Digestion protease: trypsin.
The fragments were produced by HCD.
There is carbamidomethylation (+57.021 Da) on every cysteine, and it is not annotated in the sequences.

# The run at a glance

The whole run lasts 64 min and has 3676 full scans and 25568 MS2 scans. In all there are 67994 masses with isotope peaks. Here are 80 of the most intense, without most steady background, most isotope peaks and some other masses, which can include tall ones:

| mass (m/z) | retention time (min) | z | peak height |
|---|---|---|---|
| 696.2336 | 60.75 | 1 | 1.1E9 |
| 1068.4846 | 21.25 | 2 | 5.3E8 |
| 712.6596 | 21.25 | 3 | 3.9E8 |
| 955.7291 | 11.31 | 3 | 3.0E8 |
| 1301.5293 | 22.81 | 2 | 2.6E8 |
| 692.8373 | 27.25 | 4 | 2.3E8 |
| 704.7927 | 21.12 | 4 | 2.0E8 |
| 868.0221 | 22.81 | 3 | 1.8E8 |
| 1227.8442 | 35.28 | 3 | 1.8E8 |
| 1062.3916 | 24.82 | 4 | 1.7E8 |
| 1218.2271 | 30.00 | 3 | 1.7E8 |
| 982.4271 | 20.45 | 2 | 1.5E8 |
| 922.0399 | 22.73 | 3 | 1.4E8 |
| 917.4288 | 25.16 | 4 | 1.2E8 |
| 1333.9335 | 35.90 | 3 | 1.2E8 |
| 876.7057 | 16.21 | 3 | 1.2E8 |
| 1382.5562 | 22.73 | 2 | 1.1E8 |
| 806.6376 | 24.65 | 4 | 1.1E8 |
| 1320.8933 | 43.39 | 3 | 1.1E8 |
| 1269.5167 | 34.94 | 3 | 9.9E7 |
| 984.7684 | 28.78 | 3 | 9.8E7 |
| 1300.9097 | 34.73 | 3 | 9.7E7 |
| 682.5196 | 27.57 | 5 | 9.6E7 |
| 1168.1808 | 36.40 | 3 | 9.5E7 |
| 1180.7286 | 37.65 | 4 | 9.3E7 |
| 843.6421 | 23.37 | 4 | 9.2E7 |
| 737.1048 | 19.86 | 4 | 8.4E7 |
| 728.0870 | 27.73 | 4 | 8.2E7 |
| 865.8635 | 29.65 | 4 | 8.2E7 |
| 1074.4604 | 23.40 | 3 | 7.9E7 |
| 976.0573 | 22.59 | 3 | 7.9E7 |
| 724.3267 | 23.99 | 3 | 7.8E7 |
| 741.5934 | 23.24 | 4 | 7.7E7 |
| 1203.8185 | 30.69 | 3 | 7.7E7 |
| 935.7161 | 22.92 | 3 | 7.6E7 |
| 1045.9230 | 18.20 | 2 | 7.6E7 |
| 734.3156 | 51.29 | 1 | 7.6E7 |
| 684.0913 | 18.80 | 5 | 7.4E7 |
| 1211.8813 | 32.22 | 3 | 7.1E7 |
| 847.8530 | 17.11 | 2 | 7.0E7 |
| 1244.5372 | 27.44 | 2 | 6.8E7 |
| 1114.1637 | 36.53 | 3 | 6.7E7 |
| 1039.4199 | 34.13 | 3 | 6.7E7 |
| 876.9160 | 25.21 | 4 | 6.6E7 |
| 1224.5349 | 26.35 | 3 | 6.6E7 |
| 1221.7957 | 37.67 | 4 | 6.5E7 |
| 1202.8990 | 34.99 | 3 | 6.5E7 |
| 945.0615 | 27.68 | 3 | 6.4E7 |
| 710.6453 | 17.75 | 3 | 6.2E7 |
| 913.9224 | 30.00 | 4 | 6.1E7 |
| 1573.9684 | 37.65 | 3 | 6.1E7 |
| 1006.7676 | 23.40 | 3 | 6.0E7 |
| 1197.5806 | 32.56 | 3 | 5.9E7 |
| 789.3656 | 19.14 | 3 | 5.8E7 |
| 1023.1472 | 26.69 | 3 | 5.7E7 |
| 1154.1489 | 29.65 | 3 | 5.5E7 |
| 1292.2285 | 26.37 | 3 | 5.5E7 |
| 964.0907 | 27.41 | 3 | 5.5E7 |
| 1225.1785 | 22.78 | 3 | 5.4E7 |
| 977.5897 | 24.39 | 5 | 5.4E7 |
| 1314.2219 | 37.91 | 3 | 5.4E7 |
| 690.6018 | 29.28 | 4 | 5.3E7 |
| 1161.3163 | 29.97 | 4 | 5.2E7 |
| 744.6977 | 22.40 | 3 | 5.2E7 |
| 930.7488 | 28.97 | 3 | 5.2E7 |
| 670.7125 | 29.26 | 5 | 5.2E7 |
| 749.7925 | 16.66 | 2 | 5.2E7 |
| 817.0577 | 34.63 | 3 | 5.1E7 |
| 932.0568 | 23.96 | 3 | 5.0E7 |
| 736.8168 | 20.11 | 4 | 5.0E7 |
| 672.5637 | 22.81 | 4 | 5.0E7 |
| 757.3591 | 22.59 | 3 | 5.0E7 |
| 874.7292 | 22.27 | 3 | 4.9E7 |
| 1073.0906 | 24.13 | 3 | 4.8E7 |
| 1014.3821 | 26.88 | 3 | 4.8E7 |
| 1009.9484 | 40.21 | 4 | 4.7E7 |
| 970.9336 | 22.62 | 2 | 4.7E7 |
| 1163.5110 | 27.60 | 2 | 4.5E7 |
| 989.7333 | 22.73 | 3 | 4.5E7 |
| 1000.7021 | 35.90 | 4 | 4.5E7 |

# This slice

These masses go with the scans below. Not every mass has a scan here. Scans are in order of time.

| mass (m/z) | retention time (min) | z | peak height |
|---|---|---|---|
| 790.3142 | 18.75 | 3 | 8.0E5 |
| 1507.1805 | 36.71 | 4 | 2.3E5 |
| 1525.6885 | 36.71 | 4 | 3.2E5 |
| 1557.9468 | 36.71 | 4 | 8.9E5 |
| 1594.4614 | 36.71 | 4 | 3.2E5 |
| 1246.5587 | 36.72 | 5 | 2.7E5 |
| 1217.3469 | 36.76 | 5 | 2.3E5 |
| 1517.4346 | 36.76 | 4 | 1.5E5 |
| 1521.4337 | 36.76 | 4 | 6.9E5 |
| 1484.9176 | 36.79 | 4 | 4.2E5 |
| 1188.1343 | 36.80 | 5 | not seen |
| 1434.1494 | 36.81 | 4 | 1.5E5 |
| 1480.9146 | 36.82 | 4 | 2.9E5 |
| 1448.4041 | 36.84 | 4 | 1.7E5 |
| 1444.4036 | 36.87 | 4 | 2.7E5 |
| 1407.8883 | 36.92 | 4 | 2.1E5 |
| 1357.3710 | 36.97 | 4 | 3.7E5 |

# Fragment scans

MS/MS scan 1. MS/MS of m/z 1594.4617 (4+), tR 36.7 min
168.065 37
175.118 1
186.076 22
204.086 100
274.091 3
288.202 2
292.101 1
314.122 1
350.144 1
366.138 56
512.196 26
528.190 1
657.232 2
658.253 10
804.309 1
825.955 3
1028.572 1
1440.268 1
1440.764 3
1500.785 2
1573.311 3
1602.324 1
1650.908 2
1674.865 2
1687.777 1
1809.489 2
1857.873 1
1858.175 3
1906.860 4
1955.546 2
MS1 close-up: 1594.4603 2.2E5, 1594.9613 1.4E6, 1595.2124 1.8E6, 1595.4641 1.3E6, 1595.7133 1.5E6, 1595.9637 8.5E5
What each peak is: none made
Proposed sequence: unknown

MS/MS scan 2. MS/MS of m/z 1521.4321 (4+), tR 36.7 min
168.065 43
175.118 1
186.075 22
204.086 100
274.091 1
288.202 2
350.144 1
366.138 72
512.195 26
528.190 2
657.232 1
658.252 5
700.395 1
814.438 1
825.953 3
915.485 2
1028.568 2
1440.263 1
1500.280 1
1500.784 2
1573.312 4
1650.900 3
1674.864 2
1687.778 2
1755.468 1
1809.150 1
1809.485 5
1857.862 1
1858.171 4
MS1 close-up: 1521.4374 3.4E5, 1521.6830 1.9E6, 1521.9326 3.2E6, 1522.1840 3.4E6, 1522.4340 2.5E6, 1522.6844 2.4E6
What each peak is: 168.065 [HexNAc-2H2O] | 175.118 [y1] | 186.075 [HexNAc-H2O] | 204.086 [HexNAc] | 274.091 [NeuAc-H2O] | 288.202 [y2] | 366.138 [HexHexNAc] | 512.195 [HexHexNAcFuc] | 528.190 [Hex2HexNAc] | 657.232 [HexHexNAcNeuAc] | 700.395 [y6] | 814.438 [y7] | 825.953 [y15^2+] | 915.485 [y8] | 1028.568 [y9] | 1500.280 [Y1^2+] | 1500.784 [Y1^2+ isotope] | 1573.312 [Y1+Fuc^2+] | 1650.900 [y15] | 1674.864 [Y2+Fuc^2+]
Proposed sequence: RSNYTPITNVPPEVTVLTNSPVELR with an N-glycan of about 3285 Da, composition not settled, taking the precursor as the M+1 isotope peak
Posterior probability: 0.90
Competing matches: none in contention

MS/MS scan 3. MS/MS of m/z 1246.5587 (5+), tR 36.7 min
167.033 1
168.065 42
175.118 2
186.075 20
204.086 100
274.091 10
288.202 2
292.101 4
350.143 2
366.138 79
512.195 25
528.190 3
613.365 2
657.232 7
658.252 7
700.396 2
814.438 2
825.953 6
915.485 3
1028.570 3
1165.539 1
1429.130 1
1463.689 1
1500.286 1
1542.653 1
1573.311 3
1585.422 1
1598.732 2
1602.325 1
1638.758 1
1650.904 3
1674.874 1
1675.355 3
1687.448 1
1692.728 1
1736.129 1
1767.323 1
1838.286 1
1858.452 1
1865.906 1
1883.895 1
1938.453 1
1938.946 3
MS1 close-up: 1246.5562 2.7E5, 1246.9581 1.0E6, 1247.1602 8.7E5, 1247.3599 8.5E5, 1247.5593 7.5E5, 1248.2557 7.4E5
What each peak is: 168.065 [HexNAc-2H2O] | 175.118 [y1] | 186.075 [HexNAc-H2O] | 204.086 [HexNAc] | 274.091 [NeuAc-H2O] | 288.202 [y2] | 292.101 [NeuAc] | 366.138 [HexHexNAc] | 512.195 [HexHexNAcFuc] | 528.190 [Hex2HexNAc] | 613.365 [y5] | 657.232 [HexHexNAcNeuAc] | 700.396 [y6] | 814.438 [y7] | 825.953 [y15^2+] | 915.485 [y8] | 1028.570 [y9] | 1500.286 [Y1^2+] | 1573.311 [Y1+Fuc^2+] | 1650.904 [y15]
Proposed sequence: RSNYTPITNVPPEVTVLTNSPVELR with an N-glycan of about 3430 Da, composition not settled, taking the precursor as the M+2 isotope peak
Posterior probability: 0.90
Competing matches: none in contention

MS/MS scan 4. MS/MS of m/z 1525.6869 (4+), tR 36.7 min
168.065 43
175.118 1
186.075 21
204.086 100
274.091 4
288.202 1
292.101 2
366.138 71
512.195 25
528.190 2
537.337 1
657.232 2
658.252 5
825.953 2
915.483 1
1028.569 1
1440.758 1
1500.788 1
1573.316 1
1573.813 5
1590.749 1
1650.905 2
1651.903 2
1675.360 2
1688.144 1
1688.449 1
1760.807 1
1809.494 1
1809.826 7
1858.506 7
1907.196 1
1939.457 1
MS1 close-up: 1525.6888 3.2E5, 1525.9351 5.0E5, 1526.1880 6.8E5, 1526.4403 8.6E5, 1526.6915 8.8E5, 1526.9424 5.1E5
What each peak is: none made
Proposed sequence: no peptide assigned

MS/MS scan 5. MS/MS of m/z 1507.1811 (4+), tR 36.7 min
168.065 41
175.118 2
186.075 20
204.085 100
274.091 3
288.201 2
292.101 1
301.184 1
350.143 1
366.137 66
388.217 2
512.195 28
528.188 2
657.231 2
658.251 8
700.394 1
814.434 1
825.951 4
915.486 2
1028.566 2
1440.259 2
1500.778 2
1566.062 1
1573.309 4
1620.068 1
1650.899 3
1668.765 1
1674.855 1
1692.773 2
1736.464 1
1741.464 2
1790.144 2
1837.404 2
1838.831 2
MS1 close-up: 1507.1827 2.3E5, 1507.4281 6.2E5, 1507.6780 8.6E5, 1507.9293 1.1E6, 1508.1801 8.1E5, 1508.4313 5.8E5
What each peak is: 168.065 [HexNAc-2H2O] | 175.118 [y1] | 186.075 [HexNAc-H2O] | 204.085 [HexNAc] | 274.091 [NeuAc-H2O] | 288.201 [y2] | 292.101 [NeuAc] | 366.137 [HexHexNAc] | 512.195 [HexHexNAcFuc] | 528.188 [Hex2HexNAc] | 657.231 [HexHexNAcNeuAc] | 700.394 [y6] | 814.434 [y7] | 825.951 [y15^2+] | 915.486 [y8] | 1028.566 [y9] | 1573.309 [Y1+Fuc^2+] | 1650.899 [y15] | 1674.855 [Y2+Fuc^2+]
Proposed sequence: RSNYTPITNVPPEVTVLTNSPVELR, glycosylated (about 3227 Da of glycan, composition uncertain), taking the precursor as the M+2 isotope peak
Posterior probability: 0.90
Competing matches: none in contention

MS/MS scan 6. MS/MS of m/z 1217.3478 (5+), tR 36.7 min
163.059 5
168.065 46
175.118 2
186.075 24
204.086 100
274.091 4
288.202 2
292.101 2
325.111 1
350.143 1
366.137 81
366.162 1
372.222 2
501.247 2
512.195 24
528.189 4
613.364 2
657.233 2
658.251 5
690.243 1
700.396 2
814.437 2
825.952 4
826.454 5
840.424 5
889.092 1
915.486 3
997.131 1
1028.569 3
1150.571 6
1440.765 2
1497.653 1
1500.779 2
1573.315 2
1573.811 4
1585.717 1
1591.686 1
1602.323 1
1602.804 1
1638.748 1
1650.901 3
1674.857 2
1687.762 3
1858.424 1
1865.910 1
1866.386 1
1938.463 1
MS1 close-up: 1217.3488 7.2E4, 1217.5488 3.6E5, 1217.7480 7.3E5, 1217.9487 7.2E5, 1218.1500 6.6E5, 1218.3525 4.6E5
What each peak is: 168.065 [HexNAc-2H2O] | 175.118 [y1] | 186.075 [HexNAc-H2O] | 204.086 [HexNAc] | 274.091 [NeuAc-H2O] | 288.202 [y2] | 292.101 [NeuAc] | 366.137 [HexHexNAc] | 512.195 [HexHexNAcFuc] | 528.189 [Hex2HexNAc] | 613.364 [y5] | 657.233 [HexHexNAcNeuAc] | 700.396 [y6] | 814.437 [y7] | 825.952 [y15^2+] | 826.454 [y15^2+ isotope] | 915.486 [y8] | 1028.569 [y9] | 1573.315 [Y1+Fuc^2+] | 1573.811 [Y1+Fuc^2+ isotope] | 1650.901 [y15] | 1674.857 [Y2+Fuc^2+]
Proposed sequence: RSN(HexNAc7Hex7Fuc1NeuAc2)YTPITNVPPEVTVLTNSPVELR as its M+2 isotope
Posterior probability: 0.90
Competing matches: none in contention

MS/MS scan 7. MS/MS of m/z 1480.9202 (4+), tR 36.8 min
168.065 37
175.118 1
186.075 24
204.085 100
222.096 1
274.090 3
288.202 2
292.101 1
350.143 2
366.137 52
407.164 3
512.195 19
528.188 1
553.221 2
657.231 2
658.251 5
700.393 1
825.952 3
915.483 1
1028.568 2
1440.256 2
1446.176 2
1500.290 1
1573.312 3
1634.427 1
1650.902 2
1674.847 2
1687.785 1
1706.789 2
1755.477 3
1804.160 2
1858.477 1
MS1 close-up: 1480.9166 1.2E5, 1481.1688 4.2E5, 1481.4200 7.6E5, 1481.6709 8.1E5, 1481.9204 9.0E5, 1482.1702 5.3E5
What each peak is: 168.065 [HexNAc-2H2O] | 175.118 [y1] | 186.075 [HexNAc-H2O] | 204.085 [HexNAc] | 274.090 [NeuAc-H2O] | 288.202 [y2] | 292.101 [NeuAc] | 366.137 [HexHexNAc] | 512.195 [HexHexNAcFuc] | 528.188 [Hex2HexNAc] | 657.231 [HexHexNAcNeuAc] | 700.393 [y6] | 825.952 [y15^2+] | 915.483 [y8] | 1028.568 [y9] | 1500.290 [Y1^2+] | 1573.312 [Y1+Fuc^2+] | 1650.902 [y15] | 1674.847 [Y2+Fuc^2+]
Proposed sequence: RSNYTPITNVPPEVTVLTNSPVELR carrying about 3123 Da of N-glycan of unsettled composition, taking the precursor as the M+1 isotope peak
Posterior probability: 0.90
Competing matches: none in contention

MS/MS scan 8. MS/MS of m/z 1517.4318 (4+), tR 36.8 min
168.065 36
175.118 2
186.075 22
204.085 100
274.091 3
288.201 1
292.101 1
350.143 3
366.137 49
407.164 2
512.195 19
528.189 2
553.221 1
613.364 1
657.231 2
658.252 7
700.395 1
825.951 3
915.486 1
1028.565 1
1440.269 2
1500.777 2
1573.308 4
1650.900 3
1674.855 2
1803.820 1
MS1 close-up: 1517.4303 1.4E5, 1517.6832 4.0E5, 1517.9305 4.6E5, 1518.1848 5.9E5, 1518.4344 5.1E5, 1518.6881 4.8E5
What each peak is: 168.065 [HexNAc-2H2O] | 175.118 [y1] | 186.075 [HexNAc-H2O] | 204.085 [HexNAc] | 274.091 [NeuAc-H2O] | 288.201 [y2] | 292.101 [NeuAc] | 366.137 [HexHexNAc] | 512.195 [HexHexNAcFuc] | 528.189 [Hex2HexNAc] | 613.364 [y5] | 657.231 [HexHexNAcNeuAc] | 700.395 [y6] | 825.951 [y15^2+] | 915.486 [y8] | 1028.565 [y9] | 1573.308 [Y1+Fuc^2+] | 1650.900 [y15] | 1674.855 [Y2+Fuc^2+]
Proposed sequence: RSNYTPITNVPPEVTVLTNSPVELR, glycosylated (about 3268 Da of glycan, composition uncertain), taking the precursor as the M+2 isotope peak
Posterior probability: 0.90
Competing matches: none in contention

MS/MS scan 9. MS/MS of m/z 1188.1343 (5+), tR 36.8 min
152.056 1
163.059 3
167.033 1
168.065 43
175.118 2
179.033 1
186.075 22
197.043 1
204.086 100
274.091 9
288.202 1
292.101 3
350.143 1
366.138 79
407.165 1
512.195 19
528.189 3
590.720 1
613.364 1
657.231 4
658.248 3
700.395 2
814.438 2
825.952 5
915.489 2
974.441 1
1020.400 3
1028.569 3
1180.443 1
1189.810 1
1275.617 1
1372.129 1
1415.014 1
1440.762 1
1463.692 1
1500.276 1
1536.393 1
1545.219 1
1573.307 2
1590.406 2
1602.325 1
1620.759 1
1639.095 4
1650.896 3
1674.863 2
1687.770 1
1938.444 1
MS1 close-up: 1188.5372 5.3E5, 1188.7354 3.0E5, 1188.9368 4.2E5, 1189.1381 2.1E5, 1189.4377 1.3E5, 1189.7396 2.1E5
What each peak is: 168.065 [HexNAc-2H2O] | 175.118 [y1] | 186.075 [HexNAc-H2O] | 204.086 [HexNAc] | 274.091 [NeuAc-H2O] | 288.202 [y2] | 292.101 [NeuAc] | 366.138 [HexHexNAc] | 512.195 [HexHexNAcFuc] | 528.189 [Hex2HexNAc] | 613.364 [y5] | 657.231 [HexHexNAcNeuAc] | 700.395 [y6] | 814.438 [y7] | 825.952 [y15^2+] | 915.489 [y8] | 1028.569 [y9] | 1500.276 [Y1^2+] | 1573.307 [Y1+Fuc^2+] | 1650.896 [y15]
Proposed sequence: RSNYTPITNVPPEVTVLTNSPVELR carrying about 3139 Da of N-glycan of unsettled composition, taking the precursor as the M+1 isotope peak
Posterior probability: 0.90
Competing matches: none in contention

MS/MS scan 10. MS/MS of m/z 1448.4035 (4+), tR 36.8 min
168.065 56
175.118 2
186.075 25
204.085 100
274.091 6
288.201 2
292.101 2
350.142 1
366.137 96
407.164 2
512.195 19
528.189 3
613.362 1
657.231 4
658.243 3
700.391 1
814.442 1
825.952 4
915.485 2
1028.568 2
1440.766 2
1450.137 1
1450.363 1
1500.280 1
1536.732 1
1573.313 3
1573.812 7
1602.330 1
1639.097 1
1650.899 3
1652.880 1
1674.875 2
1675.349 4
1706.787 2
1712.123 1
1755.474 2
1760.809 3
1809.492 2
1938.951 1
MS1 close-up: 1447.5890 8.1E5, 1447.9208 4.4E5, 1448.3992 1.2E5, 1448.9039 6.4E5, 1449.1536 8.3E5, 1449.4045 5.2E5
What each peak is: 168.065 [HexNAc-2H2O] | 175.118 [y1] | 186.075 [HexNAc-H2O] | 204.085 [HexNAc] | 274.091 [NeuAc-H2O] | 288.201 [y2] | 292.101 [NeuAc] | 366.137 [HexHexNAc] | 512.195 [HexHexNAcFuc] | 528.189 [Hex2HexNAc] | 613.362 [y5] | 657.231 [HexHexNAcNeuAc] | 700.391 [y6] | 814.442 [y7] | 825.952 [y15^2+] | 915.485 [y8] | 1028.568 [y9] | 1500.280 [Y1^2+] | 1573.313 [Y1+Fuc^2+] | 1573.812 [Y1+Fuc^2+ isotope] | 1650.899 [y15]
Proposed sequence: RSN(HexNAc7Hex7Fuc1NeuAc1)YTPITNVPPEVTVLTNSPVELR as its M+1 isotope
Posterior probability: 0.90
Competing matches: none in contention

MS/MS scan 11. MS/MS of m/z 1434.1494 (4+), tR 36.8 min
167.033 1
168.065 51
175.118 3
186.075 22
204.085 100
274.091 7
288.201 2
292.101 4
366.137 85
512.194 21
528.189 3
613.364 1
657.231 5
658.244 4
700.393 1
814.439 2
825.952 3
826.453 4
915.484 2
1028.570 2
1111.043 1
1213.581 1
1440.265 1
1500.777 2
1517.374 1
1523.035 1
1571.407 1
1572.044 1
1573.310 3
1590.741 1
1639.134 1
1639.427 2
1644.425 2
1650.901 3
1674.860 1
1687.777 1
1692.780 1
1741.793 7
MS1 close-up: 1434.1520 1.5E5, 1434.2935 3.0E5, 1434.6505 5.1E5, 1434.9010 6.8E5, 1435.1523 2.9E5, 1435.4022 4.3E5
What each peak is: 168.065 [HexNAc-2H2O] | 175.118 [y1] | 186.075 [HexNAc-H2O] | 204.085 [HexNAc] | 274.091 [NeuAc-H2O] | 288.201 [y2] | 292.101 [NeuAc] | 366.137 [HexHexNAc] | 512.194 [HexHexNAcFuc] | 528.189 [Hex2HexNAc] | 613.364 [y5] | 657.231 [HexHexNAcNeuAc] | 700.393 [y6] | 814.439 [y7] | 825.952 [y15^2+] | 826.453 [y15^2+ isotope] | 915.484 [y8] | 1028.570 [y9] | 1573.310 [Y1+Fuc^2+] | 1650.901 [y15] | 1674.860 [Y2+Fuc^2+]
Proposed sequence: RSNYTPITNVPPEVTVLTNSPVELR, glycosylated (about 2936 Da of glycan, composition uncertain), taking the precursor as the M+1 isotope peak
Posterior probability: 0.90
Competing matches: none in contention

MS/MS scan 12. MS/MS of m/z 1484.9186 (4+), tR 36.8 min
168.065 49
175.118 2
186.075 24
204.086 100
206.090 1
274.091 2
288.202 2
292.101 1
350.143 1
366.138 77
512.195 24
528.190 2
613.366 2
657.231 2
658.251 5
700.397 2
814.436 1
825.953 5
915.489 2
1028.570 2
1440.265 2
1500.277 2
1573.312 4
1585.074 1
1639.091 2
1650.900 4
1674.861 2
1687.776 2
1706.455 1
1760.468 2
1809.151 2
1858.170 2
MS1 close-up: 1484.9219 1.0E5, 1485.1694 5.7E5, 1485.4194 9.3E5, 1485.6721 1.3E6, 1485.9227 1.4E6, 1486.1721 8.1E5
What each peak is: 168.065 [HexNAc-2H2O] | 175.118 [y1] | 186.075 [HexNAc-H2O] | 204.086 [HexNAc] | 274.091 [NeuAc-H2O] | 288.202 [y2] | 292.101 [NeuAc] | 366.138 [HexHexNAc] | 512.195 [HexHexNAcFuc] | 528.190 [Hex2HexNAc] | 613.366 [y5] | 657.231 [HexHexNAcNeuAc] | 700.397 [y6] | 814.436 [y7] | 825.953 [y15^2+] | 915.489 [y8] | 1028.570 [y9] | 1500.277 [Y1^2+] | 1573.312 [Y1+Fuc^2+] | 1650.900 [y15] | 1674.861 [Y2+Fuc^2+]
Proposed sequence: RSNYTPITNVPPEVTVLTNSPVELR, glycosylated (about 3139 Da of glycan, composition uncertain), taking the precursor as the M+1 isotope peak
Posterior probability: 0.90
Competing matches: none in contention

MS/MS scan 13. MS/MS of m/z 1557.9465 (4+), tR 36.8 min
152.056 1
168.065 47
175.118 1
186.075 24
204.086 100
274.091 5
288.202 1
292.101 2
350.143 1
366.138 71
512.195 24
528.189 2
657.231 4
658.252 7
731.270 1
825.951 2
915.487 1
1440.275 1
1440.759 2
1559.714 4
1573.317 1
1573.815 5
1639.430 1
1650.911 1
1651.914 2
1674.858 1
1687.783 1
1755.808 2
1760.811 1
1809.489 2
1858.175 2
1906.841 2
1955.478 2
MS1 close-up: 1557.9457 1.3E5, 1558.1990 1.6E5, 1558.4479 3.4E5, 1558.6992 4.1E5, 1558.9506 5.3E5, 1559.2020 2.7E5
What each peak is: none made
Proposed sequence: no confident match

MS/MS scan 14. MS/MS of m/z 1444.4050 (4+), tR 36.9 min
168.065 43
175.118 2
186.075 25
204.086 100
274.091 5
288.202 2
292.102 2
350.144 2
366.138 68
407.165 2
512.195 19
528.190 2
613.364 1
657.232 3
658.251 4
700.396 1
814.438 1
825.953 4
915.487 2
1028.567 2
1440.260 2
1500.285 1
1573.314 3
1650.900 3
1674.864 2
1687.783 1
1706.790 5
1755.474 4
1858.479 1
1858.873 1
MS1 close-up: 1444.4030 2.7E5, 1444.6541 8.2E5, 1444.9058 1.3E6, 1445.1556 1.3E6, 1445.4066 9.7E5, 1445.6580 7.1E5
What each peak is: 168.065 [HexNAc-2H2O] | 175.118 [y1] | 186.075 [HexNAc-H2O] | 204.086 [HexNAc] | 274.091 [NeuAc-H2O] | 288.202 [y2] | 292.102 [NeuAc] | 366.138 [HexHexNAc] | 512.195 [HexHexNAcFuc] | 528.190 [Hex2HexNAc] | 613.364 [y5] | 657.232 [HexHexNAcNeuAc] | 700.396 [y6] | 814.438 [y7] | 825.953 [y15^2+] | 915.487 [y8] | 1028.567 [y9] | 1500.285 [Y1^2+] | 1573.314 [Y1+Fuc^2+] | 1650.900 [y15]
Proposed sequence: RSNYTPITNVPPEVTVLTNSPVELR with an N-glycan of about 2977 Da, composition not settled, taking the precursor as the M+1 isotope peak
Posterior probability: 0.90
Competing matches: none in contention

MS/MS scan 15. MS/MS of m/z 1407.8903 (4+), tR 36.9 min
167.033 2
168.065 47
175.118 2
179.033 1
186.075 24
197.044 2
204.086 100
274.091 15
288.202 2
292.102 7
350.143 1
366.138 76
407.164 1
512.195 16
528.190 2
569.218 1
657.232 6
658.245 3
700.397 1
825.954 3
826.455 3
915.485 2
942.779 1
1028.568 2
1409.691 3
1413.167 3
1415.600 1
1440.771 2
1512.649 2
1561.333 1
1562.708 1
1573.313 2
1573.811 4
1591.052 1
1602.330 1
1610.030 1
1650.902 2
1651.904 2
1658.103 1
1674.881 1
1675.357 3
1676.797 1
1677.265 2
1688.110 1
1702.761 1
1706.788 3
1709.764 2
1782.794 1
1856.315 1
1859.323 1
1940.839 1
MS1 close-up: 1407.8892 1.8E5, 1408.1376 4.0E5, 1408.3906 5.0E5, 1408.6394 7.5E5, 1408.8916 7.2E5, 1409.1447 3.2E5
What each peak is: none made
Proposed sequence: no confident match

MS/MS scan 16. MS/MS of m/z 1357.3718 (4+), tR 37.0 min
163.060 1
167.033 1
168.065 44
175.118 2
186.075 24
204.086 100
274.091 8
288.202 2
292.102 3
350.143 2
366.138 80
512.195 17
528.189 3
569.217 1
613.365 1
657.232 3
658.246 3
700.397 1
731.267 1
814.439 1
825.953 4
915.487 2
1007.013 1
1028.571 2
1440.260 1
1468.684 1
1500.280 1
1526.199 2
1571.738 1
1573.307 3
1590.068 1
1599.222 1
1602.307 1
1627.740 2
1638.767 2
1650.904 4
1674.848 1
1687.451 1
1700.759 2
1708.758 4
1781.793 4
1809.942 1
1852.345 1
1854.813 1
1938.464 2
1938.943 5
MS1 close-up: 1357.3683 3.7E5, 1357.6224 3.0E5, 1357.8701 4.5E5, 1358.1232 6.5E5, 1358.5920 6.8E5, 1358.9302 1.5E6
What each peak is: 168.065 [HexNAc-2H2O] | 175.118 [y1] | 186.075 [HexNAc-H2O] | 204.086 [HexNAc] | 274.091 [NeuAc-H2O] | 288.202 [y2] | 292.102 [NeuAc] | 366.138 [HexHexNAc] | 512.195 [HexHexNAcFuc] | 528.189 [Hex2HexNAc] | 613.365 [y5] | 657.232 [HexHexNAcNeuAc] | 700.397 [y6] | 814.439 [y7] | 825.953 [y15^2+] | 915.487 [y8] | 1028.571 [y9] | 1500.280 [Y1^2+] | 1573.307 [Y1+Fuc^2+] | 1650.904 [y15] | 1674.848 [Y2+Fuc^2+]
Proposed sequence: RSN(HexNAc6Hex6Fuc1NeuAc1)YTPITNVPPEVTVLTNSPVELR as its M+2 isotope
Posterior probability: 0.90
Competing matches: none in contention

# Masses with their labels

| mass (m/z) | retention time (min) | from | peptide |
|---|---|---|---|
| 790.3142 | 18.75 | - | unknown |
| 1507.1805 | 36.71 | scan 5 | RSNYTPITNVPPEVTVLTNSPVELR carrying about 3227 Da of N-glycan of unsettled composition, taking the precursor as the M+2 isotope peak |
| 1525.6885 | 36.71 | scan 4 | unknown |
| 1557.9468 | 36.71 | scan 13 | unknown |
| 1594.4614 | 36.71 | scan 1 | unknown |
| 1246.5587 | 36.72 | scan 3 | RSNYTPITNVPPEVTVLTNSPVELR plus an N-glycan near 3430 Da; its composition is open, taking the precursor as the M+2 isotope peak |
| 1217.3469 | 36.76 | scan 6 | RSN(HexNAc7Hex7Fuc1NeuAc2)YTPITNVPPEVTVLTNSPVELR as its M+2 isotope |
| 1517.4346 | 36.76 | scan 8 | RSNYTPITNVPPEVTVLTNSPVELR, glycosylated (about 3268 Da of glycan, composition uncertain), taking the precursor as the M+2 isotope peak |
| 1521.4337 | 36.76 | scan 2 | RSNYTPITNVPPEVTVLTNSPVELR carrying about 3285 Da of N-glycan of unsettled composition, taking the precursor as the M+1 isotope peak |
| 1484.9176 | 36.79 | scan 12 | RSNYTPITNVPPEVTVLTNSPVELR carrying about 3139 Da of N-glycan of unsettled composition, taking the precursor as the M+1 isotope peak |
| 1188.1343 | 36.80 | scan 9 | RSNYTPITNVPPEVTVLTNSPVELR, glycosylated (about 3139 Da of glycan, composition uncertain), taking the precursor as the M+1 isotope peak |
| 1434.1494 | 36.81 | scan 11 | RSNYTPITNVPPEVTVLTNSPVELR, glycosylated (about 2936 Da of glycan, composition uncertain), taking the precursor as the M+1 isotope peak |
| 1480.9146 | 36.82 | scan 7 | RSNYTPITNVPPEVTVLTNSPVELR plus an N-glycan near 3123 Da; its composition is open, taking the precursor as the M+1 isotope peak |
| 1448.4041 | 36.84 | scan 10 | RSN(HexNAc7Hex7Fuc1NeuAc1)YTPITNVPPEVTVLTNSPVELR as its M+1 isotope |
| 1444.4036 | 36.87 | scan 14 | RSNYTPITNVPPEVTVLTNSPVELR carrying about 2977 Da of N-glycan of unsettled composition, taking the precursor as the M+1 isotope peak |
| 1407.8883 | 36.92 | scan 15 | unknown |
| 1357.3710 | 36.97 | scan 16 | RSN(HexNAc6Hex6Fuc1NeuAc1)YTPITNVPPEVTVLTNSPVELR as its M+2 isotope |